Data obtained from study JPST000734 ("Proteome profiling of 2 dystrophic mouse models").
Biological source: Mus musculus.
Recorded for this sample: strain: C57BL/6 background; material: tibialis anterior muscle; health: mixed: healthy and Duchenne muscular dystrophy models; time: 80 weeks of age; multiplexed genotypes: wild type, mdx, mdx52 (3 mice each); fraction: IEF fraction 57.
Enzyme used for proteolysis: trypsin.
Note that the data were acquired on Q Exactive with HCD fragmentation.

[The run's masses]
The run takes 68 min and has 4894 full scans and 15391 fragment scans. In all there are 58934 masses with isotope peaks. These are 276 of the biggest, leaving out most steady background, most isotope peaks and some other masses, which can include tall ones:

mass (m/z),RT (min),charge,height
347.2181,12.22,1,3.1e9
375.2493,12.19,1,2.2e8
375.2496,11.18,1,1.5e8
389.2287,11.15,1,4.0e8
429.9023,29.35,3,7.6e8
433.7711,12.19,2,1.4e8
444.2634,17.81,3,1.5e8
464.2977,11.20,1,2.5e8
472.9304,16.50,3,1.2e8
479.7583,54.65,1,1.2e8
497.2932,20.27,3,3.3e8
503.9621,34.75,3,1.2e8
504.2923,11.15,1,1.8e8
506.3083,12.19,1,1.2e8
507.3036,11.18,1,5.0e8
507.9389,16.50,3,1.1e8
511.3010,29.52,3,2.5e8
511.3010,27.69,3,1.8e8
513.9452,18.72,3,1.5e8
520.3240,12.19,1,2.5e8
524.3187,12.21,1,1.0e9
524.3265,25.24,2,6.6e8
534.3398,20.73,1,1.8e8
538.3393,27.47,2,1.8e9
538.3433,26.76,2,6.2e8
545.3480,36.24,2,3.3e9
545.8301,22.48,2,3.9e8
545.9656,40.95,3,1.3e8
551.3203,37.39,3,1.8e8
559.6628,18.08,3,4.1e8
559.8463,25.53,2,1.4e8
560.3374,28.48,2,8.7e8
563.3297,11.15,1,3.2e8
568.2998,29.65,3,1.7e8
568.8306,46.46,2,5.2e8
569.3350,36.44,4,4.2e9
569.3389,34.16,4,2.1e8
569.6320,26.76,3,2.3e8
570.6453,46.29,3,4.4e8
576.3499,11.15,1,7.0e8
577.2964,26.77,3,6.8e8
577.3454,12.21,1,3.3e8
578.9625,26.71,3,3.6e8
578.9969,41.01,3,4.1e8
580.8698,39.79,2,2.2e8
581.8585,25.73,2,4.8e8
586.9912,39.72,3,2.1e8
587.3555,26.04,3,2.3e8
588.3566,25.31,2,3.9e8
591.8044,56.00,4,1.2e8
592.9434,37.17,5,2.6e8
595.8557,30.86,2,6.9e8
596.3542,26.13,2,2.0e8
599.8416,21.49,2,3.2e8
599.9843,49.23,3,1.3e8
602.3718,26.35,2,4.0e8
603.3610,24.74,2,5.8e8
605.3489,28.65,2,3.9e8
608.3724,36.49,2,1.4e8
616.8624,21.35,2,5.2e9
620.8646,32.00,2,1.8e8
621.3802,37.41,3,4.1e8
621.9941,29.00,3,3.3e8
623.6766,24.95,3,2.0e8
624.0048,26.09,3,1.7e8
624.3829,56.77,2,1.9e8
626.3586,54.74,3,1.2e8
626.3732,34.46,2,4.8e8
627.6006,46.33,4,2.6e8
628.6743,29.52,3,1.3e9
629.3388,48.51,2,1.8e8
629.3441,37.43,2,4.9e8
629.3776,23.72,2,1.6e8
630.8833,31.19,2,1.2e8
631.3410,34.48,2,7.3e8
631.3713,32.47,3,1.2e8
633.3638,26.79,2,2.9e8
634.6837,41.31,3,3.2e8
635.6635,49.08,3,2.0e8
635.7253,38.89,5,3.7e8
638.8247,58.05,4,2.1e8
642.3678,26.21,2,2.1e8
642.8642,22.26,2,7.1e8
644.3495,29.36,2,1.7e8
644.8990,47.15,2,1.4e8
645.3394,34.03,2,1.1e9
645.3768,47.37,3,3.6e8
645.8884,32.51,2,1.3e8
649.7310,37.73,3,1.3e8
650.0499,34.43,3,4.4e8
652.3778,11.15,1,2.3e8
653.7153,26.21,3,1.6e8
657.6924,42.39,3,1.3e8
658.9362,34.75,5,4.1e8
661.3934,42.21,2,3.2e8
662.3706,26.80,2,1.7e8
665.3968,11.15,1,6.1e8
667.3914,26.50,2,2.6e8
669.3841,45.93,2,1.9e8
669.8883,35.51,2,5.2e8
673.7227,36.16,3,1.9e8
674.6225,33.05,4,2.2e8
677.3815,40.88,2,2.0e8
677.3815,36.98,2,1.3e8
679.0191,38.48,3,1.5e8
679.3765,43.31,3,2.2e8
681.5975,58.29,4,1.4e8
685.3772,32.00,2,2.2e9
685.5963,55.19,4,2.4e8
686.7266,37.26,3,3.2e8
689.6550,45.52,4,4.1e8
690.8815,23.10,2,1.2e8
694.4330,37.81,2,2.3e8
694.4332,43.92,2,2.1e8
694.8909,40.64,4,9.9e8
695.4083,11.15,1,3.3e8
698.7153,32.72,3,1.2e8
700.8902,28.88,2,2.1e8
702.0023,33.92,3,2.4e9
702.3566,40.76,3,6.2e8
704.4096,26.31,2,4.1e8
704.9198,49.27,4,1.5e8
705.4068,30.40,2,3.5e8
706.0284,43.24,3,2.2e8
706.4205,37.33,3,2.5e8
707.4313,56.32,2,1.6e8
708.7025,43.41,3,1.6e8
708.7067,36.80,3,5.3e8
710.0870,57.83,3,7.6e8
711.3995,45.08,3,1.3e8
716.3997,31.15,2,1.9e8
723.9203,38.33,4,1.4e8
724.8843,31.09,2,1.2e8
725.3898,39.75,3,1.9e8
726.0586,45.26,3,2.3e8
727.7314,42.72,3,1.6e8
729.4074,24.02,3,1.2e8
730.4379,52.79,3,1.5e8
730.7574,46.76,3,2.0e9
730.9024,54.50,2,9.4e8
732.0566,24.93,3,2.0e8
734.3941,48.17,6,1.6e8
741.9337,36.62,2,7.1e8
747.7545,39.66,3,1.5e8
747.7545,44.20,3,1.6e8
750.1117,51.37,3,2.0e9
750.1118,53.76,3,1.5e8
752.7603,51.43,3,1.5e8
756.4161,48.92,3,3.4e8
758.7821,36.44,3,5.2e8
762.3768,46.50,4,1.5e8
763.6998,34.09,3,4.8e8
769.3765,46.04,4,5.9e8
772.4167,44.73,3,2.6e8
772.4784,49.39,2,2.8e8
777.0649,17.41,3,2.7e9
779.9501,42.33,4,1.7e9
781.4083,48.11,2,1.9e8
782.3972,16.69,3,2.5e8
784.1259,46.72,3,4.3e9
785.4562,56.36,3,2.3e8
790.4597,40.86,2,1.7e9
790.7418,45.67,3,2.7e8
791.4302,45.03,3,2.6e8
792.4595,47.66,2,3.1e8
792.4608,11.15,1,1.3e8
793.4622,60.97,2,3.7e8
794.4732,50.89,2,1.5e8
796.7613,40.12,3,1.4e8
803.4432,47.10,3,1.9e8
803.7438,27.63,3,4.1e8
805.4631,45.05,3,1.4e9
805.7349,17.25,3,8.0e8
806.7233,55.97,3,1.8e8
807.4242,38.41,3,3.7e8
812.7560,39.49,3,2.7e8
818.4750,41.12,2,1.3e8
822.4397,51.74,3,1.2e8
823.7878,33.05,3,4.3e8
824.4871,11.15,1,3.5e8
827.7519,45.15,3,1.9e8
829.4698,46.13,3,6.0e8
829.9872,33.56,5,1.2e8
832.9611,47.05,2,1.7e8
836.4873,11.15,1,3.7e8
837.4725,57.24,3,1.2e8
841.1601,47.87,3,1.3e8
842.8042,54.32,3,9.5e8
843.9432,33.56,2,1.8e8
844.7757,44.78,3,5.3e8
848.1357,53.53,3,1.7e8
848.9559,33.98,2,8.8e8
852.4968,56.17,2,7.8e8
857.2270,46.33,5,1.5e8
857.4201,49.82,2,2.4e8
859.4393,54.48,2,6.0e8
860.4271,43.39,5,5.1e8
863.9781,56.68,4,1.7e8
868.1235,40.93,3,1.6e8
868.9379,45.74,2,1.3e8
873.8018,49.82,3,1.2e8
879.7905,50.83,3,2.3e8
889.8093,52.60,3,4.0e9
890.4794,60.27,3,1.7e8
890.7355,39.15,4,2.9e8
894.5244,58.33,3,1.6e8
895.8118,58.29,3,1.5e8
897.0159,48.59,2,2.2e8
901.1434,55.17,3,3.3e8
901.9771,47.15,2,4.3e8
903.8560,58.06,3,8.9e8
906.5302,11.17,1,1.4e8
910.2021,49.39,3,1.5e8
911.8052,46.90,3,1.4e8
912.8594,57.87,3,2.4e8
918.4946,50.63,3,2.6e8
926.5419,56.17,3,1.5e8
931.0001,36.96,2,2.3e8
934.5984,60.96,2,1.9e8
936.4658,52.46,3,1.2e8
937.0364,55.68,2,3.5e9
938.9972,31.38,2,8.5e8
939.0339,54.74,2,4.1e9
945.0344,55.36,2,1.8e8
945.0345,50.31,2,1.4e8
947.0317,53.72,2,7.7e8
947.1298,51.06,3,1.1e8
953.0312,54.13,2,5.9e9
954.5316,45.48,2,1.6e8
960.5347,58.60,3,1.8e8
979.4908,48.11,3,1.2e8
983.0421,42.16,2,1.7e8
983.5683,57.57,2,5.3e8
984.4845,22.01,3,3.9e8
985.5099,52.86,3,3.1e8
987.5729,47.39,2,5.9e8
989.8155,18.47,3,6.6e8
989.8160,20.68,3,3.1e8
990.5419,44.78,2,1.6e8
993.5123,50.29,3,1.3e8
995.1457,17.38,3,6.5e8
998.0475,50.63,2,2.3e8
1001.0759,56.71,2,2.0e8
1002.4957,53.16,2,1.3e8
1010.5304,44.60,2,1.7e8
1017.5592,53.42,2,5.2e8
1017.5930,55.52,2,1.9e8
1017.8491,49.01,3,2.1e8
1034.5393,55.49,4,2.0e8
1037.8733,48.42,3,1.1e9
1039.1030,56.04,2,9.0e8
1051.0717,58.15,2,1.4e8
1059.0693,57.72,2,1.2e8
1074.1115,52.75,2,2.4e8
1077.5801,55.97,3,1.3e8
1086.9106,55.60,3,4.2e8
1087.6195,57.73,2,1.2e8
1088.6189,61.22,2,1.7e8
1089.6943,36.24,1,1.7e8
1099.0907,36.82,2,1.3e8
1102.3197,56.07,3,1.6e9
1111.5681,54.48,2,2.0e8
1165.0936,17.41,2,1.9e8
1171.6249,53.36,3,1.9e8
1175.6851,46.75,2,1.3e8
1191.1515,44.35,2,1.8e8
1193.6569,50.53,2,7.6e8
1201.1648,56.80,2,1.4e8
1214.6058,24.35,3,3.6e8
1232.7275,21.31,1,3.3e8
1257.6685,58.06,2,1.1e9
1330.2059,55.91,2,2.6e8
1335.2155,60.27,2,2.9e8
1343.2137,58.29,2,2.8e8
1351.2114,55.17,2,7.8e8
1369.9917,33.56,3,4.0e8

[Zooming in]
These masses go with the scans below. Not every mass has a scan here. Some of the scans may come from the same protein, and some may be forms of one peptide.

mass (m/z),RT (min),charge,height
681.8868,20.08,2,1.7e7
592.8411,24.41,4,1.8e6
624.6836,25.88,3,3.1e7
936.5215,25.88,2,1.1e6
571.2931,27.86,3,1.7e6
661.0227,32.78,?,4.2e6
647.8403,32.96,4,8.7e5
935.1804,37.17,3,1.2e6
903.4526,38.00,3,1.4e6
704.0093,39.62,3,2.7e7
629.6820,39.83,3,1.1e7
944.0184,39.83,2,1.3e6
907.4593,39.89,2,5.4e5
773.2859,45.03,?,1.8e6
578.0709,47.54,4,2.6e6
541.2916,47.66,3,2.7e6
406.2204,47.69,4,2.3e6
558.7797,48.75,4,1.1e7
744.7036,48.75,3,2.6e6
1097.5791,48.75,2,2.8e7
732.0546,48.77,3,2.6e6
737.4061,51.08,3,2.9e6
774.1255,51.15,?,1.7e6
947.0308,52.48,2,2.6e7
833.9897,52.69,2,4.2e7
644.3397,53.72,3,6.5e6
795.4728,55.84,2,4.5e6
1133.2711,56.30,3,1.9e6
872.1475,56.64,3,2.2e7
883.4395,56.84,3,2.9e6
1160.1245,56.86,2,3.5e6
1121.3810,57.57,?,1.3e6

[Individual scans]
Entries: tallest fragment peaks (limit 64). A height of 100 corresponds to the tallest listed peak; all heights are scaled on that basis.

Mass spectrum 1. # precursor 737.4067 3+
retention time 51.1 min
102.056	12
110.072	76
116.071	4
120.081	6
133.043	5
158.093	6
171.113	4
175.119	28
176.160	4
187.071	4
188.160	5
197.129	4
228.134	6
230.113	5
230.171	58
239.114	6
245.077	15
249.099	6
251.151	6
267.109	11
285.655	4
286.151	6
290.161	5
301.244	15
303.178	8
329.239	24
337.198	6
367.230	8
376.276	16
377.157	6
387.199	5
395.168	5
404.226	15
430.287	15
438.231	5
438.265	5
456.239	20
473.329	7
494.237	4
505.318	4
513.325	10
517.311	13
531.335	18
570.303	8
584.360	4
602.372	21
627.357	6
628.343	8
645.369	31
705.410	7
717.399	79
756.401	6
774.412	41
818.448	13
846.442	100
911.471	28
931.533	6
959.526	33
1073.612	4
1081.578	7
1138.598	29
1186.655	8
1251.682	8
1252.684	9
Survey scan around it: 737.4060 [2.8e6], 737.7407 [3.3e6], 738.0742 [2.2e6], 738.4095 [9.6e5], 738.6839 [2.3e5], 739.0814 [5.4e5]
Fragment matches: 175.119 (y1 +R) | 303.178 (y2 +Q) | 404.226 (y3 +T) | 517.311 (y4 +L) | 645.369 (y5 +Q) | 774.412 (y6 +E) | 911.471 (y7 +H) | 456.239 (y7^2+) | 1081.578 (y9 +GL) | 1138.598 (y10 +G) | 1251.682 (y11 +L) | 329.239 (b1 +(+229.16)-V) | 430.287 (b2 +T) | 531.335 (b3 +T) | 602.372 (b4 +A) | 717.399 (b5 +D) | 846.442 (b6 +E) | 959.526 (b7 +L) | 1186.655 (b10 +LGG) | 158.093 (y1-NH3) | 286.151 (y2-NH3) | 387.199 (y3-NH3) | 627.357 (y5-H2O) | 628.343 (y5-NH3) | 756.401 (y6-H2O) | 513.325 (b3-H2O) | 584.360 (b4-H2O) | 301.244 (a1) | 818.448 (a6) | 931.533 (a7) | 171.113 (int. LG) | 187.071 (int. AD) | 228.134 (int. LGG) | 230.113 (int. TQ) | 239.114 (int. HE-CO) | 245.077 (int. DE) | 249.099 (int. HE-H2O) | 251.151 (int. LH) | 267.109 (int. HE) | 377.157 (int. HEQ-H2O) | 395.168 (int. HEQ) | 102.056 (Imm-E) | 110.072 (Imm-H) | 230.171 (cleaved tag) | 1252.684 (y11 isotope)
Best hit: (+229.16)-VTTADELLGGLHEQLTQR
Chance of being right: 99%

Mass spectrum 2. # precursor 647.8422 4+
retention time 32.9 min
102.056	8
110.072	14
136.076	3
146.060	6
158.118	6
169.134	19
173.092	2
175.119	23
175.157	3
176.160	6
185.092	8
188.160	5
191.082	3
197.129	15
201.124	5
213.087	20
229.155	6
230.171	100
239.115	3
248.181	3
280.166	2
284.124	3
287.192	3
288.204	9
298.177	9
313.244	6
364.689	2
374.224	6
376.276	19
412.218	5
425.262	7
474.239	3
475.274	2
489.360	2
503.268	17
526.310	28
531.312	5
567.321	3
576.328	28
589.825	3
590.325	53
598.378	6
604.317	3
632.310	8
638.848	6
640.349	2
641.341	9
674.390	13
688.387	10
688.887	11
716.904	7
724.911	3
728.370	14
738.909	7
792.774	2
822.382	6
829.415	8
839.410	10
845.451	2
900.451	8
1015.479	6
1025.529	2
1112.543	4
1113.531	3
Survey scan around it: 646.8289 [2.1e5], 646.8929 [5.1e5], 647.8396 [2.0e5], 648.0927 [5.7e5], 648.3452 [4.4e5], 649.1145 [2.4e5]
Fragment matches: 175.119 (y1 +R) | 288.204 (y2 +L) | 425.262 (y3 +H) | 526.310 (y4 +T) | 641.341 (y5 +D) | 728.370 (y6 +S) | 364.689 (y6^2+) | 829.415 (y7 +T) | 900.451 (y8 +A) | 1015.479 (y9 +D) | 1112.543 (y10 +P) | 287.192 (b1 +(+229.16)-G) | 374.224 (b2 +S) | 503.268 (b3 +E) | 632.310 (b4 +E) | 822.382 (b5 +W(+3.99)) | 590.325 (b6^2+ +K(+229.16)) | 638.848 (b7^2+ +P) | 688.387 (b8^2+ +V) | 738.909 (b9^2+ +T) | 475.274 (a3) | 604.317 (a4) | 169.134 (int. PV-CO) | 173.092 (int. AT) | 185.092 (int. PD-CO) | 197.129 (int. PV) | 201.124 (int. VT) | 213.087 (int. PD) | 239.115 (int. TH) | 280.166 (int. PVT-H2O) | 284.124 (int. PDA) | 298.177 (int. PVT) | 102.056 (Imm-E) | 110.072 (Imm-H) | 230.171 (cleaved tag) | 688.887 (b8^2+ isotope)
Best hit: (+229.16)-GSEEW(+3.99)K(+229.16)PVTPDATSDTHLR
Chance of being right: 90%

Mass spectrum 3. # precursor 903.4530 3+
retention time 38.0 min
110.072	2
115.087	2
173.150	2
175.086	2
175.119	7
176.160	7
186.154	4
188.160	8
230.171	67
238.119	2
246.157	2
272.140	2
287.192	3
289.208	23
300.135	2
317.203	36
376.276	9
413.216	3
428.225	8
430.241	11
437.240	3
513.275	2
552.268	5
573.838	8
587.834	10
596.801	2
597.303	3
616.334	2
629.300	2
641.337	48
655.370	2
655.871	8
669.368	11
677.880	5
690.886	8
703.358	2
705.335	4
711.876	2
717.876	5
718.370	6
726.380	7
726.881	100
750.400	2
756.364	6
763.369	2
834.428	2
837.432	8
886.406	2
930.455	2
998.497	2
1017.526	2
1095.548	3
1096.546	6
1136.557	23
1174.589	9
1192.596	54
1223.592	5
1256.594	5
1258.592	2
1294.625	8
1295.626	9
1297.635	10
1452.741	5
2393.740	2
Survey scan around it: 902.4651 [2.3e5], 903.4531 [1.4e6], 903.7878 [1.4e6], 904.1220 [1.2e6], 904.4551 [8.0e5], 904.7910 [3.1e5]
Fragment matches: 175.119 (y1 +R) | 246.157 (y2 +A) | 430.241 (y4 +PS) | 705.335 (y7 +GAM(+15.99)) | 1256.594 (y12) | 317.203 (b1 +(+229.16)-S) | 616.334 (b3 +PW(+15.99)) | 703.358 (b4 +S) | 587.834 (b6^2+ +NK(+229.16)) | 669.368 (b7^2+ +Y) | 1452.741 (b8 +D) | 726.881 (b8^2+) | 413.216 (y4-NH3) | 513.275 (y5-CH4SO) | 641.337 (y7-CH4SO) | 756.364 (y8-CH4SO) | 998.497 (y10-CH4SO) | 1095.548 (y11-CH4SO) | 1192.596 (y12-CH4SO) | 717.876 (b8-H2O^2+) | 718.370 (b8-NH3^2+) | 1223.592 (b18-NH3^2+) | 289.208 (a1) | 437.240 (int. PPLE) | 552.268 (int. PPLED) | 750.400 (int. NK(+229.16)YD) | 230.171 (cleaved tag)
Best hit: (+229.16)-SPW(+15.99)SNK(+229.16)YDPPLEDGAM(+15.99)PSAR
Chance of being right: 55%
Competing matches: (+229.16)-SP(+15.99)WSNK(+229.16)YDPPLEDGAM(+15.99)PSAR (prob. 20%)
These differ only in where the modification sits.

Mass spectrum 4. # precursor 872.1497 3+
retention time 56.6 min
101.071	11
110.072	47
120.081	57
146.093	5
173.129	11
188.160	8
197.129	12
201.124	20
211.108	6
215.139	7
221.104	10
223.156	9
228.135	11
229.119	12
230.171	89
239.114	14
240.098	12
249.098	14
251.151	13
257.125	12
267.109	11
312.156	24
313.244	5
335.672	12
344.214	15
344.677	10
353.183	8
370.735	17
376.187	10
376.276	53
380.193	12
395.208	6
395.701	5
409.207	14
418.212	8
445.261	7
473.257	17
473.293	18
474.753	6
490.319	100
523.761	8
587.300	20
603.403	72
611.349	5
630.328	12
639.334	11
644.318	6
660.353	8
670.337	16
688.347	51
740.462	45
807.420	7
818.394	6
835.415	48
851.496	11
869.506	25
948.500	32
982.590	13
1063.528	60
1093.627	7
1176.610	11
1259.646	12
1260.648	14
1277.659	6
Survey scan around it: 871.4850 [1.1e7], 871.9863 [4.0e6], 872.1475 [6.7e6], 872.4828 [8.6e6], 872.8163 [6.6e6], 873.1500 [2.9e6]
Fragment matches: 376.276 (y1 +K(+229.16)) | 490.319 (y2 +N) | 603.403 (y3 +L) | 740.462 (y4 +H) | 370.735 (y4^2+) | 869.506 (y5 +E) | 982.590 (y6 +I) | 344.214 (b1 +(+229.16)-N) | 473.257 (b2 +E) | 587.300 (b3 +N) | 688.347 (b4 +T) | 835.415 (b5 +F) | 948.500 (b6 +L) | 1063.528 (b7 +D) | 1176.610 (b8 +L) | 1277.659 (b9 +T) | 473.293 (y2-NH3) | 851.496 (y5-H2O) | 1093.627 (y7-NH3) | 611.349 (y8-NH3^2+) | 670.337 (b4-H2O) | 818.394 (b5-NH3) | 1259.646 (b9-H2O) | 445.261 (a2) | 660.353 (a4) | 807.420 (a5) | 173.129 (int. TV-CO) | 197.129 (int. LT-H2O) | 201.124 (int. TV) | 215.139 (int. LT) | 223.156 (int. HL-CO) | 228.135 (int. VQ) | 229.119 (int. LD) | 239.114 (int. EH-CO) | 249.098 (int. EH-H2O) | 251.151 (int. HL) | 257.125 (int. QQ) | 267.109 (int. EH) | 376.187 (int. FLD) | 380.193 (int. IEH) | 101.071 (Imm-Q) | 110.072 (Imm-H) | 120.081 (Imm-F) | 230.171 (cleaved tag) | 1260.648 (b9-H2O isotope)
Best hit: (+229.16)-NENTFLDLTVQQIEHLNK(+229.16)
Chance of being right: 99%

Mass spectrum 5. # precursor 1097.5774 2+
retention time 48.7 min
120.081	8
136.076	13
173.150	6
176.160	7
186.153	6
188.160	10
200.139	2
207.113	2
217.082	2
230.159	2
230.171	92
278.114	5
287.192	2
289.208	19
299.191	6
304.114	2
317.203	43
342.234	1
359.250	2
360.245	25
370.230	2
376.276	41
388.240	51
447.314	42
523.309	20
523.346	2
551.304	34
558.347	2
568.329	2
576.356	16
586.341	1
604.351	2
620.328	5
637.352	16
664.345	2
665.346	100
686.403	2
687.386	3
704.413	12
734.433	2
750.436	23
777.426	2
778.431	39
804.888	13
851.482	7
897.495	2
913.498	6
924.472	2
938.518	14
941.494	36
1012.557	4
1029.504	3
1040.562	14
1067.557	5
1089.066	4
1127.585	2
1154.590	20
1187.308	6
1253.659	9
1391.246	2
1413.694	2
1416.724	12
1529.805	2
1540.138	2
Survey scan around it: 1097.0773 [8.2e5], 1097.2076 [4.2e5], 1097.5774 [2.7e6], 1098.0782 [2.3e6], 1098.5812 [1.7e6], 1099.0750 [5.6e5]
Fragment matches: 376.276 (y1 +K(+229.16)) | 447.314 (y2 +A) | 576.356 (y3 +E) | 704.413 (y4 +Q) | 851.482 (y5 +F) | 938.518 (y6 +S) | 1067.557 (y7 +E) | 1154.590 (y8 +S) | 1253.659 (y9 +V) | 1416.724 (y10 +Y) | 1529.805 (y11 +I) | 317.203 (b1 +(+229.16)-S) | 388.240 (b2 +A) | 551.304 (b3 +Y) | 665.346 (b4 +N) | 778.431 (b5 +I) | 941.494 (b6 +Y) | 1040.562 (b7 +V) | 1127.585 (b8 +S) | 359.250 (y1-NH3) | 558.347 (y3-H2O) | 686.403 (y4-H2O) | 687.386 (y4-NH3) | 370.230 (b2-H2O) | 924.472 (b6-NH3) | 289.208 (a1) | 360.245 (a2) | 523.309 (a3) | 637.352 (a4) | 750.436 (a5) | 913.498 (a6) | 1089.066 (precursor-NH3^2+) | 217.082 (int. SE) | 278.114 (int. YN) | 304.114 (int. SES) | 120.081 (Imm-F) | 136.076 (Imm-Y) | 230.171 (cleaved tag)
Best hit: (+229.16)-SAYNIYVSESFQEAK(+229.16)
Chance of being right: 99%

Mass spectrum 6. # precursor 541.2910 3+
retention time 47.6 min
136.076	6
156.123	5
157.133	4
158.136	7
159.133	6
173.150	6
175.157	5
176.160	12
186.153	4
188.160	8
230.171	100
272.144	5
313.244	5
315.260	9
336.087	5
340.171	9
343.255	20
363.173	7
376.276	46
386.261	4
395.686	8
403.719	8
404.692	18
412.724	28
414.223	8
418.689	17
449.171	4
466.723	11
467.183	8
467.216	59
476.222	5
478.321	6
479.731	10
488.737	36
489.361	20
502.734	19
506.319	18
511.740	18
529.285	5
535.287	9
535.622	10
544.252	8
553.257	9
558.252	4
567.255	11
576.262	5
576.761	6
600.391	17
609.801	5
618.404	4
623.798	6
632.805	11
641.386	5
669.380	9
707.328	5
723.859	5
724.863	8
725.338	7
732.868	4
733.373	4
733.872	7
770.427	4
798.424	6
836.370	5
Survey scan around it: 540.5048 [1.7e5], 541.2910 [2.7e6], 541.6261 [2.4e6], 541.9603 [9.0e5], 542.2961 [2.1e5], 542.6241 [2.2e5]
Fragment matches: 376.276 (y1 +K(+229.16)) | 489.361 (y2 +L) | 618.404 (y3 +E) | 343.255 (b1 +(+229.16)-L) | 506.319 (b2 +Y) | 669.380 (b3 +Y) | 836.370 (b4 +E(+37.95)) | 600.391 (y3-H2O) | 315.260 (a1) | 478.321 (a2) | 641.386 (a3) | 535.287 (precursor-H2O^3+) | 336.087 (int. E(+37.95)PA) | 136.076 (Imm-Y) | 230.171 (cleaved tag) | 535.622 (precursor-H2O^3+ isotope)
Best hit: (+229.16)-LYYEPAELK(+229.16) + a calcium ion in place of two protons (+37.947 Da) (site open)
Chance of being right: 90%

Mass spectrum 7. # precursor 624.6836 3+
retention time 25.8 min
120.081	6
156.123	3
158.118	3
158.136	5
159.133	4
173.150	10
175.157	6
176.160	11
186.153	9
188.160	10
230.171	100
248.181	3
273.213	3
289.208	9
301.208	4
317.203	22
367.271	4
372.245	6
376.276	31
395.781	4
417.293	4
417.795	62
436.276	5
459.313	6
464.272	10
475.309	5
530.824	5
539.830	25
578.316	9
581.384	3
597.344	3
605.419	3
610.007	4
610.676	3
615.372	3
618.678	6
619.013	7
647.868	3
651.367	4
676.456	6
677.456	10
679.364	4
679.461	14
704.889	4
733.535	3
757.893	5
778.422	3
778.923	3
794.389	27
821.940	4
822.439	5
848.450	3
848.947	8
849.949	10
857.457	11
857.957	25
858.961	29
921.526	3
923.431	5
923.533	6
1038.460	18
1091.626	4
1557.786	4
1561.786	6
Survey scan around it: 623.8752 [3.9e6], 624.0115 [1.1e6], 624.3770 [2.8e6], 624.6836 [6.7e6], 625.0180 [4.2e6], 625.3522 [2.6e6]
Fragment matches: 376.276 (y1 +K(+229.16)) | 733.535 (y2 +K(+229.16)) | 367.271 (y2^2+) | 417.795 (y3^2+ +T) | 475.309 (y4^2+ +D) | 539.830 (y5^2+ +E) | 597.344 (y6^2+ +D) | 647.868 (y7^2+ +T) | 704.889 (y8^2+ +N) | 778.422 (y9^2+ +F) | 317.203 (b1 +(+229.16)-S) | 464.272 (b2 +F) | 578.316 (b3 +N) | 679.364 (b4 +T) | 794.389 (b5 +D) | 923.431 (b6 +E) | 1038.460 (b7 +D) | 530.824 (y5-H2O^2+) | 289.208 (a1) | 436.276 (a2) | 651.367 (a4) | 618.678 (precursor-H2O^3+) | 619.013 (precursor-NH3^3+) | 459.313 (int. TK(+229.16)) | 120.081 (Imm-F) | 230.171 (cleaved tag) | 778.923 (y9^2+ isotope)
Best hit: (+229.16)-SFNTDEDTK(+229.16)K(+229.16)
Chance of being right: 99%

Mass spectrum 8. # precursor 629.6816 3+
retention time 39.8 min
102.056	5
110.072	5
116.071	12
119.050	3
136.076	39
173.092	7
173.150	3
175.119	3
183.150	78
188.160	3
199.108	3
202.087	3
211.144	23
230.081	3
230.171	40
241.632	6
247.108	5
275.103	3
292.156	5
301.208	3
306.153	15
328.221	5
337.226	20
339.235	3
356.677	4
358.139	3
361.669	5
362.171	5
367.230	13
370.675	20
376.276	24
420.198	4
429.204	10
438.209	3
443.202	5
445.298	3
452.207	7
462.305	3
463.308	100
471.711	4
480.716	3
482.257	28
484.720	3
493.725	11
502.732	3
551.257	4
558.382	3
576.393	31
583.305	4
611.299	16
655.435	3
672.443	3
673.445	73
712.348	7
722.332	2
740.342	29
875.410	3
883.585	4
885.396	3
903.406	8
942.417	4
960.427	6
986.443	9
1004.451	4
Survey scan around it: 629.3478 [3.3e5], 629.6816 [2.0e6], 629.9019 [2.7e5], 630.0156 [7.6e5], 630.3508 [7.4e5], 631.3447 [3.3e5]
Fragment matches: 376.276 (y1 +K(+229.16)) | 463.308 (y2 +S) | 576.393 (y3 +L) | 673.445 (y4 +P) | 337.226 (y4^2+) | 883.585 (y6 +PL) | 367.230 (b1 +(+229.16)-H) | 482.257 (b2 +D) | 241.632 (b2^2+) | 611.299 (b3 +E) | 306.153 (b3^2+) | 740.342 (b4 +E) | 370.675 (b4^2+) | 903.406 (b5 +Y) | 452.207 (b5^2+) | 1004.451 (b6 +T) | 502.732 (b6^2+) | 551.257 (b7^2+ +P) | 445.298 (y2-H2O) | 558.382 (y3-H2O) | 655.435 (y4-H2O) | 328.221 (y4-H2O^2+) | 722.332 (b4-H2O) | 361.669 (b4-H2O^2+) | 885.396 (b5-H2O) | 443.202 (b5-H2O^2+) | 986.443 (b6-H2O) | 493.725 (b6-H2O^2+) | 339.235 (a1) | 583.305 (a3) | 712.348 (a4) | 875.410 (a5) | 183.150 (int. PL-CO) | 199.108 (int. TP) | 211.144 (int. PL) | 362.171 (int. YTP) | 102.056 (Imm-E) | 110.072 (Imm-H) | 136.076 (Imm-Y) | 230.171 (cleaved tag)
Best hit: (+229.16)-HDEEYTPLPLSK(+229.16)
Chance of being right: 99%

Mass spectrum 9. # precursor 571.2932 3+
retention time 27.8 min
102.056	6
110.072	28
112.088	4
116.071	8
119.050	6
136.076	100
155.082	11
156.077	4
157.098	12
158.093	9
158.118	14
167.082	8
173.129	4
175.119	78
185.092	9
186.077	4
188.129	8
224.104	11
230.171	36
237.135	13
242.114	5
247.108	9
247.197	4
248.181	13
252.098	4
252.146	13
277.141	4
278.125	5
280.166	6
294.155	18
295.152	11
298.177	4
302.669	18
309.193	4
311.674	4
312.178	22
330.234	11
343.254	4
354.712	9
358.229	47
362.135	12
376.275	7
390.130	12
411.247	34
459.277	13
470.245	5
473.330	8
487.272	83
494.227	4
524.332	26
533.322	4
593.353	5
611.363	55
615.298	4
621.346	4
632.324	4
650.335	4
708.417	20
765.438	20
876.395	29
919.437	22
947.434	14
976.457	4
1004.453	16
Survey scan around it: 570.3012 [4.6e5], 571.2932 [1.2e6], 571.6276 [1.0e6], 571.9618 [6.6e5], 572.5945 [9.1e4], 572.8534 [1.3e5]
Fragment matches: 175.119 (y1 +R) | 312.178 (y2 +H) | 411.247 (y3 +V) | 524.332 (y4 +I) | 611.363 (y5 +S) | 708.417 (y6 +P) | 354.712 (y6^2+) | 765.438 (y7 +G) | 358.229 (b1 +(+229.16)-Q) | 487.272 (b2 +E) | 650.335 (b3 +Y) | 876.395 (b5 +D(-18.01)E) | 947.434 (b6 +A) | 1004.453 (b7 +G) | 158.093 (y1-NH3) | 295.152 (y2-NH3) | 593.353 (y5-H2O) | 470.245 (b2-NH3) | 632.324 (b3-H2O) | 330.234 (a1) | 459.277 (a2) | 919.437 (a6) | 976.457 (a7) | 155.082 (int. GP) | 157.098 (int. PS-CO) | 167.082 (int. PS-H2O) | 185.092 (int. PS) | 224.104 (int. GPS-H2O) | 237.135 (int. VH) | 242.114 (int. GPS) | 280.166 (int. PSI-H2O) | 298.177 (int. PSI) | 390.130 (int. EYD(-18.01)) | 102.056 (Imm-E) | 110.072 (Imm-H) | 112.088 (Imm-R-NH3) | 136.076 (Imm-Y) | 230.171 (cleaved tag)
Best hit: (+229.16)-QEYD(-18.01)EAGPSIVHR
Chance of being right: 75%
Competing matches: (+229.16)-QEYDE(-18.01)AGPSIVHR (prob. 10%)
These differ only in where the modification sits.

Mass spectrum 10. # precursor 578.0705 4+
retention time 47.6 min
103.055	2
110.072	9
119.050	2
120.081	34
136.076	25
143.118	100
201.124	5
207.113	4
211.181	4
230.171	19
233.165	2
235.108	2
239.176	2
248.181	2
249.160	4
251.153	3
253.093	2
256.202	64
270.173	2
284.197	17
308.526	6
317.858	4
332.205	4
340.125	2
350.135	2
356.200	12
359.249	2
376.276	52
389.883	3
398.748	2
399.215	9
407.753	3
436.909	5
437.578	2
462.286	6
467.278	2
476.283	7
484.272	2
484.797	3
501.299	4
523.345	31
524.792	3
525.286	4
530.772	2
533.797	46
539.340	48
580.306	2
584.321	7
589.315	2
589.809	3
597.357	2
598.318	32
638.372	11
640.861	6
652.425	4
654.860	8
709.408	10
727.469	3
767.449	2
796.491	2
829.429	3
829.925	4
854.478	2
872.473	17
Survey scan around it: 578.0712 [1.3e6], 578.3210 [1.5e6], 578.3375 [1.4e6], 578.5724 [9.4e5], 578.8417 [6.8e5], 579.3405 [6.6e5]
Fragment matches: 376.276 (y1 +K(+229.16)) | 539.340 (y2 +Y) | 270.173 (y2^2+) | 652.425 (y3 +I) | 767.449 (y4 +D) | 854.478 (y5 +S) | 501.299 (b2 +(+229.16)-RD) | 251.153 (b2^2+) | 727.469 (b4 +LI) | 407.753 (b5^2+ +S) | 476.283 (b6^2+ +H) | 317.858 (b6^3+) | 533.797 (b7^2+ +D) | 356.200 (b7^3+) | 598.318 (b8^2+ +E) | 399.215 (b8^3+) | 654.860 (b9^2+ +L) | 436.909 (b9^3+) | 829.429 (b12^2+ +FSD) | 359.249 (y1-NH3) | 484.272 (b2-NH3) | 597.357 (b3-NH3) | 796.491 (b5-H2O) | 398.748 (b5-H2O^2+) | 467.278 (b6-H2O^2+) | 524.792 (b7-H2O^2+) | 525.286 (b7-NH3^2+) | 589.315 (b8-H2O^2+) | 589.809 (b8-NH3^2+) | 201.124 (int. IS) | 207.113 (int. FS-CO) | 235.108 (int. FS) | 253.093 (int. HD) | 340.125 (int. SHD) | 350.135 (int. FSD) | 110.072 (Imm-H) | 120.081 (Imm-F) | 136.076 (Imm-Y) | 230.171 (cleaved tag) | 829.925 (b12^2+ isotope)
Best hit: (+229.16)-RDLISHDELFSDIYK(+229.16)
Chance of being right: 99%

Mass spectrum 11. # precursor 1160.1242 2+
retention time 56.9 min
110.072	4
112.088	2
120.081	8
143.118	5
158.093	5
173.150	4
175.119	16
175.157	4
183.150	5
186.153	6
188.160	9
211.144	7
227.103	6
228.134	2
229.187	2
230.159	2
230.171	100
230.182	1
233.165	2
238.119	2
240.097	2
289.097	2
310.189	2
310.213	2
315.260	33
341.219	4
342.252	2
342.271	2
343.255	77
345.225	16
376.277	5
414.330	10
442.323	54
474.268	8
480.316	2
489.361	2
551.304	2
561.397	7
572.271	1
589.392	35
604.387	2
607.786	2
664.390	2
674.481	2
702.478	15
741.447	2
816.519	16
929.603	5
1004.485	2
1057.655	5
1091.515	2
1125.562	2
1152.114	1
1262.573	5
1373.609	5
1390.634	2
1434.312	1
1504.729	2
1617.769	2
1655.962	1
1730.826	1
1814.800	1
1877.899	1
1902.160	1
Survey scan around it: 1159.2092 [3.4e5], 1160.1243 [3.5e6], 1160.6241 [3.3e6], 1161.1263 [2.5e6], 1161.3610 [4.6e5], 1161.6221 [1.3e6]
Fragment matches: 175.119 (y1 +R) | 345.225 (y3 +GI) | 474.268 (y4 +E) | 1004.485 (y8) | 1091.515 (y9 +S) | 1262.573 (y11 +GN) | 1390.634 (y12 +Q) | 1617.769 (y14 +NL) | 343.255 (b1 +(+229.16)-L) | 442.323 (b2 +V) | 589.392 (b3 +F) | 702.478 (b4 +L) | 816.519 (b5 +N) | 929.603 (b6 +L) | 1057.655 (b7 +Q) | 158.093 (y1-NH3) | 1373.609 (y12-NH3) | 315.260 (a1) | 414.330 (a2) | 561.397 (a3) | 674.481 (a4) | 228.134 (int. LN) | 289.097 (int. C(+57.02)Q) | 341.219 (int. LNL) | 112.088 (Imm-R-NH3) | 120.081 (Imm-F) | 230.171 (cleaved tag)
Best hit: (+229.16)-LVFLNLQGNSLC(+57.02)QEEGIR
Chance of being right: 99%

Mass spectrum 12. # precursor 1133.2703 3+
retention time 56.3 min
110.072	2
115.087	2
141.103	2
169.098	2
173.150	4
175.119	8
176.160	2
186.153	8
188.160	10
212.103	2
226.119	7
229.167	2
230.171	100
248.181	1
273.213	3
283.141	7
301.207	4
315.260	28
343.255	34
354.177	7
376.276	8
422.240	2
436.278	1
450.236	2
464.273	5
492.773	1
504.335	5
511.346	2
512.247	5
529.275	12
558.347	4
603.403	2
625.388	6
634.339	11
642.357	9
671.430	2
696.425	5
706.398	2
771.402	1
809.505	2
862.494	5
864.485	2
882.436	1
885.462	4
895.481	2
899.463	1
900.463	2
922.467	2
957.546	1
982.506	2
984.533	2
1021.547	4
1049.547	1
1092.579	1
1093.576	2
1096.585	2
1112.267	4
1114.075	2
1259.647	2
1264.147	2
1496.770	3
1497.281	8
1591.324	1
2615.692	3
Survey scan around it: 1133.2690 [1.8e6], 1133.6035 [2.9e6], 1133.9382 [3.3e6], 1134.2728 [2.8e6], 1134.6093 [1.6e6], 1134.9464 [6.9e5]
Fragment matches: 175.119 (y1 +R) | 529.275 (y4 +PQE) | 642.357 (y5 +L) | 771.402 (y6 +E) | 899.463 (y7 +Q) | 450.236 (y7^2+) | 343.255 (b1 +(+229.16)-L) | 511.346 (b3 +PA) | 625.388 (b4 +N) | 696.425 (b5 +A) | 809.505 (b6 +L) | 512.247 (y4-NH3) | 882.436 (y7-NH3) | 315.260 (a1) | 283.141 (int. PAN) | 354.177 (int. PANA) | 230.171 (cleaved tag)
Best hit: (+229.16)-LPANALLGEENK(+229.16)GFYYLM(+15.99)QELPQER
Chance of being right: 90%

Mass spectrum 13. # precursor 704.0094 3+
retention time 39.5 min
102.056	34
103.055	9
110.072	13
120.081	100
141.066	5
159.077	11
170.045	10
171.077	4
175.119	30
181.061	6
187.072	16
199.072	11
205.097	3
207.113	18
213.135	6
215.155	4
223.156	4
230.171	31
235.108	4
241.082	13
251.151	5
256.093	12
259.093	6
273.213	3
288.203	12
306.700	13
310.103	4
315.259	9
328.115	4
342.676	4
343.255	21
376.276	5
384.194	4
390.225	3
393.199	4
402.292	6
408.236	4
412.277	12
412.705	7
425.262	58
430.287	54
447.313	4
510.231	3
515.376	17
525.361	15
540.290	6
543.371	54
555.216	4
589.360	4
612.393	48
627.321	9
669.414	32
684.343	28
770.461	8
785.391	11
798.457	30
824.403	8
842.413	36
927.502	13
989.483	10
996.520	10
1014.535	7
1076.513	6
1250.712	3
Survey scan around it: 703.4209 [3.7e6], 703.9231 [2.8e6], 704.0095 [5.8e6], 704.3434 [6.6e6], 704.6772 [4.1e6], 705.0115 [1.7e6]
Fragment matches: no ion series assigned
Best hit: no confident match

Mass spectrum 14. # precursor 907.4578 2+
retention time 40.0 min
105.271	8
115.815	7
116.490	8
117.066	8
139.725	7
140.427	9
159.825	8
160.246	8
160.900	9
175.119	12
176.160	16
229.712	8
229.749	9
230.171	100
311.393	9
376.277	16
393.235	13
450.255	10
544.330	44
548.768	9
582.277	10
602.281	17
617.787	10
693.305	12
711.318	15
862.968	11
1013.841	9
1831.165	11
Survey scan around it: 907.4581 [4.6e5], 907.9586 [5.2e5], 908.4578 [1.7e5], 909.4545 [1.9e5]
Fragment matches: no ion series assigned
Best hit: unidentified

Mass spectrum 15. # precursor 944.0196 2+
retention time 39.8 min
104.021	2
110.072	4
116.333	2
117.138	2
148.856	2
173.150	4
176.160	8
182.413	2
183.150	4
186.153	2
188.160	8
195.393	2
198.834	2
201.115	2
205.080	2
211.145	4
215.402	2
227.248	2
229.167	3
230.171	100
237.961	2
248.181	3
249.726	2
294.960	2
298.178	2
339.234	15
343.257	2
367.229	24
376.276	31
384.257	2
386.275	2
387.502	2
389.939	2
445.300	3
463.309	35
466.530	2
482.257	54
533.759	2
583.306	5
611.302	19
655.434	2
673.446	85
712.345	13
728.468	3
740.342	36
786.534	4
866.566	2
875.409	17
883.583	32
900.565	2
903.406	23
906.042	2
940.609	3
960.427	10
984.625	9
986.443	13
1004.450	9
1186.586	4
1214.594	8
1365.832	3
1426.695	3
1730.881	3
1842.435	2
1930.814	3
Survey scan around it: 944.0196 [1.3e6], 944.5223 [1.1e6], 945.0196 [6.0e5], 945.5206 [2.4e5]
Same neutral mass as scan 8, at another charge and at about the same time. Shared peaks include that scan's b3, b4, b5, b6, y1, y2, y4 and y6.
Fragment matches: 376.276 (y1 +K(+229.16)) | 463.309 (y2 +S) | 673.446 (y4 +PL) | 786.534 (y5 +L) | 883.583 (y6 +P) | 984.625 (y7 +T) | 367.229 (b1 +(+229.16)-H) | 482.257 (b2 +D) | 611.302 (b3 +E) | 740.342 (b4 +E) | 903.406 (b5 +Y) | 1004.450 (b6 +T) | 1214.594 (b8 +PL) | 445.300 (y2-H2O) | 655.434 (y4-H2O) | 986.443 (b6-H2O) | 339.234 (a1) | 583.306 (a3) | 712.345 (a4) | 875.409 (a5) | 183.150 (int. PL-CO) | 211.145 (int. PL) | 298.178 (int. PLS) | 110.072 (Imm-H) | 230.171 (cleaved tag)
Best hit: (+229.16)-HDEEYTPLPLSK(+229.16)
Chance of being right: 99%

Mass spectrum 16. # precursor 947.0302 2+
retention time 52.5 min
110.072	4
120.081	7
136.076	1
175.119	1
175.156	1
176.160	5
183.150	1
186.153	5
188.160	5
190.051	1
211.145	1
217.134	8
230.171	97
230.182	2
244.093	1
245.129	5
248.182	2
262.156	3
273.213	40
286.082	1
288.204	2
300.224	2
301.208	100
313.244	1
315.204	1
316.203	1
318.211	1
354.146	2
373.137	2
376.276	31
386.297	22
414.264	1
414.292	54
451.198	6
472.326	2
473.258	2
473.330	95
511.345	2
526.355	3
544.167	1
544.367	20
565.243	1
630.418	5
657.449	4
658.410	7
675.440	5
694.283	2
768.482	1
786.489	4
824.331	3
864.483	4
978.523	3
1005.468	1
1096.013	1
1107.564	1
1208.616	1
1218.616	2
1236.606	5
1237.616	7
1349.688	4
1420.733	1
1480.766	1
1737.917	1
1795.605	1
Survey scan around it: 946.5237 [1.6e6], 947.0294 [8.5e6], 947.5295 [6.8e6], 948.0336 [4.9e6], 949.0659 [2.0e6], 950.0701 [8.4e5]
Fragment matches: 376.276 (y1 +K(+229.16)) | 473.330 (y2 +P) | 544.367 (y3 +A) | 657.449 (y4 +L) | 786.489 (y5 +E) | 1107.564 (b8) | 1236.606 (b9 +E) | 1349.688 (b10 +L) | 1420.733 (b11 +A) | 526.355 (y3-H2O) | 768.482 (y5-H2O) | 1208.616 (a9) | 451.198 (int. SHPE) | 110.072 (Imm-H) | 230.171 (cleaved tag) | 1237.616 (b9 isotope)
Best hit: (+229.16)-DLASHPEQELAPK(+229.16)
Chance of being right: 75%

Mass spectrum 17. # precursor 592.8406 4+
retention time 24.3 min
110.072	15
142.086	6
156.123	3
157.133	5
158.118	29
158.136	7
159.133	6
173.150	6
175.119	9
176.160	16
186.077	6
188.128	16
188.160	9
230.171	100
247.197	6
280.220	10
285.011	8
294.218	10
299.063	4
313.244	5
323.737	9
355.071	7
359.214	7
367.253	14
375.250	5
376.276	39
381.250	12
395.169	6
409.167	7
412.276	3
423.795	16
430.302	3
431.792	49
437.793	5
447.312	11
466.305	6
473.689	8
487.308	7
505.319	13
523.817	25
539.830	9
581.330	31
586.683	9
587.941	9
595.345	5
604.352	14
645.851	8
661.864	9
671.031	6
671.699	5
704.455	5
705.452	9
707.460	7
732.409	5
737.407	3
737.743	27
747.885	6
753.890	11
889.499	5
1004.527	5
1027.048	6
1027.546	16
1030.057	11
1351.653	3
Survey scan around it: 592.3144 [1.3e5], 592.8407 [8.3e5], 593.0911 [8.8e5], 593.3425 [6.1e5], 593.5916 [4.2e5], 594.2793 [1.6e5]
Fragment matches: 376.276 (y1 +K(+229.16)) | 505.319 (y2 +E) | 431.792 (y3^2+ +K(+229.16)) | 539.830 (y5^2+ +TD) | 604.352 (y6^2+ +E) | 661.864 (y7^2+ +D) | 747.885 (y9^2+ +GN(+0.98)) | 294.218 (b1^2+ +(+229.16)-K(+229.16)) | 381.250 (b3^2+ +SS) | 437.793 (b4^2+ +L) | 466.305 (b5^2+ +G) | 523.817 (b6^2+ +N(+0.98)) | 581.330 (b7^2+ +D) | 645.851 (b8^2+ +E) | 753.890 (b10^2+ +TD) | 487.308 (y2-H2O) | 595.345 (y6-H2O^2+) | 230.171 (cleaved tag)
Best hit: (+229.16)-K(+229.16)SSLGN(+0.98)DETDK(+229.16)EK(+229.16)
Chance of being right: 99%

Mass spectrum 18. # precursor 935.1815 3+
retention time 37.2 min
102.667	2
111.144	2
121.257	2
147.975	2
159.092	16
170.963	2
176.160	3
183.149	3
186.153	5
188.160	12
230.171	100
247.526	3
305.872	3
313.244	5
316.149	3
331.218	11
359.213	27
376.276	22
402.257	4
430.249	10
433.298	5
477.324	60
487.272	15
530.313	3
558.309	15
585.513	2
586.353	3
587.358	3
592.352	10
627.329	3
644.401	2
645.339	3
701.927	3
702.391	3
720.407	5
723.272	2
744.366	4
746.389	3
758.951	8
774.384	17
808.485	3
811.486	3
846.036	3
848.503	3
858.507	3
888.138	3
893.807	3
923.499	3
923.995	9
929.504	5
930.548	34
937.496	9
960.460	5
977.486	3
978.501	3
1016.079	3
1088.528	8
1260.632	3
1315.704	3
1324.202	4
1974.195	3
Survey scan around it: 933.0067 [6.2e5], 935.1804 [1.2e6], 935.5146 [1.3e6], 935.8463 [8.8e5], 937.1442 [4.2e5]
Fragment matches: 376.276 (y1 +K(+229.16)) | 477.324 (y2 +T) | 592.352 (y3 +D) | 720.407 (y4 +Q) | 930.548 (y6 +PI) | 644.401 (y7^2+ +K(+229.16)) | 858.507 (y11^2+) | 359.213 (b1 +(+229.16)-E) | 430.249 (b2 +A) | 487.272 (b3 +G) | 558.309 (b4 +A) | 645.339 (b5 +S) | 774.384 (b6 +E) | 960.460 (b7 +W) | 1088.528 (b8 +Q) | 937.496 (b13^2+) | 627.329 (b5-H2O) | 331.218 (a1) | 402.257 (a2) | 530.313 (a4) | 746.389 (a6) | 929.504 (precursor-NH3^3+) | 586.353 (int. NNK(+229.16)) | 159.092 (Imm-W) | 230.171 (cleaved tag)
Best hit: (+229.16)-EAGASEWQTVNNK(+229.16)PIQDTK(+229.16)
Chance of being right: 99%

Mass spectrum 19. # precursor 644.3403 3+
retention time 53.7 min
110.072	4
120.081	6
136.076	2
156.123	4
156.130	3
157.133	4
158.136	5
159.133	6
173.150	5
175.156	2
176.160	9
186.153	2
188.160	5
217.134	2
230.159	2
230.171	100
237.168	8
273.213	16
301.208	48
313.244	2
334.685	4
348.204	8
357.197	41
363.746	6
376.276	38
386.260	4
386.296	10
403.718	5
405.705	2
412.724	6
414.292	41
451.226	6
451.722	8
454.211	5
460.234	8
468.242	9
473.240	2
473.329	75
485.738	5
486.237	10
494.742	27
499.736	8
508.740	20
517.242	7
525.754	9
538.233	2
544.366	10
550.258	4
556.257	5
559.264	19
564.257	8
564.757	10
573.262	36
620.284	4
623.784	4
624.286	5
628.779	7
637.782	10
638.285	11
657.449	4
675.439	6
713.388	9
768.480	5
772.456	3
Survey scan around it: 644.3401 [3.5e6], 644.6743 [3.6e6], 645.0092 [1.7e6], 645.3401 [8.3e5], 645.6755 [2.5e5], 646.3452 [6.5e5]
Fragment matches: no ion series assigned
Best hit: not identified

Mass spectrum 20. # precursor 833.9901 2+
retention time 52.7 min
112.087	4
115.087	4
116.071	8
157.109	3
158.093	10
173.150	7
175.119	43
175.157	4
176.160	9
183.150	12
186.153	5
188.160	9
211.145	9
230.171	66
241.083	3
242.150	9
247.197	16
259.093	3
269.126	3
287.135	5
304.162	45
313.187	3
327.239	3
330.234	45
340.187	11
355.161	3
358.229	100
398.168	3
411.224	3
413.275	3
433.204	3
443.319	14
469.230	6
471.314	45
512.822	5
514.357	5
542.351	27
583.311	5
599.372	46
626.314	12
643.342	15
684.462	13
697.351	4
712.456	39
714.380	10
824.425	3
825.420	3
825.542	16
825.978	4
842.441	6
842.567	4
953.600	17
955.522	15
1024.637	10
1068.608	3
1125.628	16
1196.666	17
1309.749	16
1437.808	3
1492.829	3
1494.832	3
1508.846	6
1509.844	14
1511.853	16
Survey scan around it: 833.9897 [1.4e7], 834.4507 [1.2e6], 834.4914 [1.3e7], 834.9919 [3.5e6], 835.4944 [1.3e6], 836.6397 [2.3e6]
Fragment matches: 175.119 (y1 +R) | 304.162 (y2 +E) | 433.204 (y3 +E) | 643.342 (y5 +PL) | 714.380 (y6 +A) | 842.441 (y7 +Q) | 955.522 (y8 +L) | 1068.608 (y9 +I) | 1125.628 (y10 +G) | 1196.666 (y11 +A) | 1309.749 (y12 +L) | 358.229 (b1 +(+229.16)-Q) | 471.314 (b2 +L) | 542.351 (b3 +A) | 599.372 (b4 +G) | 712.456 (b5 +I) | 825.542 (b6 +L) | 953.600 (b7 +Q) | 1024.637 (b8 +A) | 157.109 (y1-H2O) | 158.093 (y1-NH3) | 287.135 (y2-NH3) | 626.314 (y5-NH3) | 697.351 (y6-NH3) | 824.425 (y7-H2O) | 330.234 (a1) | 443.319 (a2) | 514.357 (a3) | 684.462 (a5) | 183.150 (int. PL-CO) | 211.145 (int. PL) | 241.083 (int. EE-H2O) | 242.150 (int. LQ) | 259.093 (int. EE) | 313.187 (int. LQA) | 340.187 (int. PLE) | 411.224 (int. APLE) | 469.230 (int. PLEE) | 112.087 (Imm-R-NH3) | 230.171 (cleaved tag)
Best hit: (+229.16)-QLAGILQAPLEER
Chance of being right: 99%

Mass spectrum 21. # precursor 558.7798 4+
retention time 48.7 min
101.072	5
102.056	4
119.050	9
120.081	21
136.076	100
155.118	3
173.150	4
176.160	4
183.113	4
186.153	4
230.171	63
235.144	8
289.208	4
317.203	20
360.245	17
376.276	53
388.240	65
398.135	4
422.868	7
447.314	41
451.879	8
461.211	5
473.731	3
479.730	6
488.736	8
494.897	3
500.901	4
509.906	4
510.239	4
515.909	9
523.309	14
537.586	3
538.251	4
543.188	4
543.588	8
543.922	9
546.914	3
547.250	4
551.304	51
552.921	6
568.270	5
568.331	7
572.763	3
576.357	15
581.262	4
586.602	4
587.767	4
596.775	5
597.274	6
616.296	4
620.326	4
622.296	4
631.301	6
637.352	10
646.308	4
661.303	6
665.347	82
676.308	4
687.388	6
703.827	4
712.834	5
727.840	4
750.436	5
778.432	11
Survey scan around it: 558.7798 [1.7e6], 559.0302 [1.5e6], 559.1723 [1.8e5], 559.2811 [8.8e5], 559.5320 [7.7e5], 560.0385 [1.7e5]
Against scan 5, the neutral mass is about 37.95 Da heavier. Recurring here: that scan's b1, b2, b3, b4, b5, y1, y2 and y3.
Fragment matches: 376.276 (y1 +K(+229.16)) | 447.314 (y2 +A) | 576.357 (y3 +E) | 596.775 (y8^2+) | 646.308 (y9^2+ +V) | 727.840 (y10^2+ +Y) | 479.730 (y14^4+) | 317.203 (b1 +(+229.16)-S) | 388.240 (b2 +A) | 551.304 (b3 +Y) | 665.347 (b4 +N) | 778.432 (b5 +I) | 687.388 (y4-NH3) | 587.767 (y8-H2O^2+) | 289.208 (a1) | 360.245 (a2) | 523.309 (a3) | 637.352 (a4) | 750.436 (a5) | 101.072 (Imm-Q) | 102.056 (Imm-E) | 120.081 (Imm-F) | 136.076 (Imm-Y) | 230.171 (cleaved tag) | 597.274 (y8^2+ isotope)
Best hit: (+229.16)-SAYNIYVSESFQEAK(+229.16) + a calcium ion in place of two protons (+37.947 Da) (site open)
Chance of being right: 90%

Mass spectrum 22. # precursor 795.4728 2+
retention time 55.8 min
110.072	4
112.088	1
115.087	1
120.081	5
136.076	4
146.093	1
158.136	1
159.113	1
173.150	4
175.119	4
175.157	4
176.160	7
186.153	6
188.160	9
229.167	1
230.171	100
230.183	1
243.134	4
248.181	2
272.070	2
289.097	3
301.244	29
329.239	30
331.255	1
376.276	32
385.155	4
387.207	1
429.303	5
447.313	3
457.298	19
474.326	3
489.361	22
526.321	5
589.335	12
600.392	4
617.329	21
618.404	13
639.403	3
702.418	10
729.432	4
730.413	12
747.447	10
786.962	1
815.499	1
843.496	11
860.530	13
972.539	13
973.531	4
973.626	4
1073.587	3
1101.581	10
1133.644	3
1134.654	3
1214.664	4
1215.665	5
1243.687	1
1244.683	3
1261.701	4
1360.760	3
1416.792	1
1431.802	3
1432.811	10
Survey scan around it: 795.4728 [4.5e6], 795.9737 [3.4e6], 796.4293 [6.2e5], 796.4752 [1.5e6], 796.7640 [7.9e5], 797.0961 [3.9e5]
Fragment matches: 376.276 (y1 +K(+229.16)) | 489.361 (y2 +L) | 618.404 (y3 +E) | 747.447 (y4 +E) | 860.530 (y5 +L) | 1133.644 (y7 +C(+57.02)I) | 1261.701 (y8 +Q) | 329.239 (b1 +(+229.16)-V) | 457.298 (b2 +Q) | 617.329 (b3 +C(+57.02)) | 730.413 (b4 +I) | 843.496 (b5 +L) | 972.539 (b6 +E) | 1101.581 (b7 +E) | 1214.664 (b8 +L) | 600.392 (y3-H2O) | 729.432 (y4-H2O) | 1243.687 (y8-H2O) | 1244.683 (y8-NH3) | 301.244 (a1) | 429.303 (a2) | 589.335 (a3) | 702.418 (a4) | 815.499 (a5) | 1073.587 (a7) | 786.962 (precursor-NH3^2+) | 243.134 (int. LE) | 289.097 (int. QC(+57.02)) | 387.207 (int. C(+57.02)IL) | 230.171 (cleaved tag) | 1134.654 (y7 isotope) | 1215.665 (b8 isotope)
Best hit: (+229.16)-VQC(+57.02)ILEELK(+229.16)
Chance of being right: 99%

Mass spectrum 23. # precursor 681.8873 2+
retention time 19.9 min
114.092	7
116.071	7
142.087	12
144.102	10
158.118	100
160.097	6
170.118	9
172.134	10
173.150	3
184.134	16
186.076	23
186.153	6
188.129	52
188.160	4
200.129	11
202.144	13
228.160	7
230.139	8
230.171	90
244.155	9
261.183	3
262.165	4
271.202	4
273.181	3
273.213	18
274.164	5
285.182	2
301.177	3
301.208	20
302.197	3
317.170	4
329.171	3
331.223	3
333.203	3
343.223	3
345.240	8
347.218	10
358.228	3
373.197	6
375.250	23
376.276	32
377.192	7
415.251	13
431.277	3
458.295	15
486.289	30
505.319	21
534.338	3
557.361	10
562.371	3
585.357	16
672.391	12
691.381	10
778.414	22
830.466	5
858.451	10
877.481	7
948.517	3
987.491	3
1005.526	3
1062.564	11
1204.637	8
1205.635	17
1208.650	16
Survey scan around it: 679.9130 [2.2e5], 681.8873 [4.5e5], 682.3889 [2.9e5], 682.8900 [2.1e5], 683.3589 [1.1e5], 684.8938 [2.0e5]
Fragment matches: 376.276 (y1 +K(+229.16)) | 505.319 (y2 +E) | 691.381 (y4 +GE) | 778.414 (y5 +S) | 877.481 (y6 +V) | 948.517 (y7 +A) | 1062.564 (y9 +GG) | 301.208 (b1 +(+229.16)-A) | 358.228 (b2 +G) | 415.251 (b3 +G) | 486.289 (b4 +A) | 585.357 (b5 +V) | 672.391 (b6 +S) | 858.451 (b8 +GE) | 987.491 (b9 +E) | 273.213 (a1) | 458.295 (a4) | 557.361 (a5) | 230.171 (cleaved tag)
Best hit: (+229.16)-AGGAVSGEEK(+229.16)
Chance of being right: 99%

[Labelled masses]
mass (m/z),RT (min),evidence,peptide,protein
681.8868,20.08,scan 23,(+229.16)-AGGAVSGEEK(+229.16),Apeh
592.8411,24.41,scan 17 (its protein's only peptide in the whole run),(+229.16)-K(+229.16)SSLGN(+0.98)DETDK(+229.16)EK(+229.16),Cobl (rests on one peptide)
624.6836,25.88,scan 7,(+229.16)-SFNTDEDTK(+229.16)K(+229.16),Ugp2
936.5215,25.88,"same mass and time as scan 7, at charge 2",(+229.16)-SFNTDEDTK(+229.16)K(+229.16),Ugp2
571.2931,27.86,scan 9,(+229.16)-QEYD(-18.01)EAGPSIVHR (site uncertain),Acta1 (or a close relative)
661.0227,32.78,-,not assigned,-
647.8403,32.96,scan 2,(+229.16)-GSEEW(+3.99)K(+229.16)PVTPDATSDTHLR,Myom3
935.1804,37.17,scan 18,(+229.16)-EAGASEWQTVNNK(+229.16)PIQDTK(+229.16),Myom3
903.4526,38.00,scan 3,(+229.16)-SPW(+15.99)SNK(+229.16)YDPPLEDGAM(+15.99)PSAR (uncertain),"Capzb, if the peptide is right"
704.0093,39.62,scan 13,not assigned,-
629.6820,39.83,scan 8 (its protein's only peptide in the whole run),(+229.16)-HDEEYTPLPLSK(+229.16),Plaat3 (rests on one peptide)
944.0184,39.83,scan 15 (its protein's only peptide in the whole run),(+229.16)-HDEEYTPLPLSK(+229.16),Plaat3 (rests on one peptide)
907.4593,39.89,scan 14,not assigned,-
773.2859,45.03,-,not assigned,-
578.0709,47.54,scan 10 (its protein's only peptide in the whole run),(+229.16)-RDLISHDELFSDIYK(+229.16),Tpt1 (rests on one peptide)
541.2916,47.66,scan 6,"(+229.16)-LYYEPAELK(+229.16) and a calcium ion in place of two protons (+37.947 Da), position not fixed by the fragments",Phka1
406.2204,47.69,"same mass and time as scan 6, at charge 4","(+229.16)-LYYEPAELK(+229.16) and a calcium ion in place of two protons (+37.947 Da), position not fixed by the fragments",Phka1
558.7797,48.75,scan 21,"(+229.16)-SAYNIYVSESFQEAK(+229.16) and a calcium ion in place of two protons (+37.947 Da), position not fixed by the fragments",Tfam
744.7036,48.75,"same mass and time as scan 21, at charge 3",(+229.16)-SAYNIYVSESFQEAK(+229.16) + a calcium ion in place of two protons (+37.947 Da) (site open),Tfam
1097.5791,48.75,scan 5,(+229.16)-SAYNIYVSESFQEAK(+229.16),Tfam
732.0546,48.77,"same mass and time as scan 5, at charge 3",(+229.16)-SAYNIYVSESFQEAK(+229.16),Tfam
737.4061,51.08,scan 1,(+229.16)-VTTADELLGGLHEQLTQR,Akap9
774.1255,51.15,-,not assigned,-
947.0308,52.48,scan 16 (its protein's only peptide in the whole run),(+229.16)-DLASHPEQELAPK(+229.16) (uncertain),"Slc38a10, if the peptide is right (rests on one peptide)"
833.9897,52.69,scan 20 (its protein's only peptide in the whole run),(+229.16)-QLAGILQAPLEER,Vps36 (rests on one peptide)
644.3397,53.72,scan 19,not assigned,-
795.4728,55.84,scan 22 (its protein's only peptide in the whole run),(+229.16)-VQC(+57.02)ILEELK(+229.16),Las1l (rests on one peptide)
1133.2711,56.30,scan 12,(+229.16)-LPANALLGEENK(+229.16)GFYYLM(+15.99)QELPQER,Acadl
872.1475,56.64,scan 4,(+229.16)-NENTFLDLTVQQIEHLNK(+229.16),Ugp2
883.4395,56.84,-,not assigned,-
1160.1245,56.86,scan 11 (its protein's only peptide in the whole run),(+229.16)-LVFLNLQGNSLC(+57.02)QEEGIR,Rabggta (rests on one peptide)
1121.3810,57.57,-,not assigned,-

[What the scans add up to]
- Scans 2 and 18: 2 peptides of Myomesin-3 (Myom3, A2ABU4). These scans cover residues 641-659 and 846-864 of its 1439 residues.
- Scans 4 and 7: 2 peptides of UTP--glucose-1-phosphate uridylyltransferase (Ugp2, Q91ZJ5). These scans cover residues 134-151 and 164-173 of its 508 residues.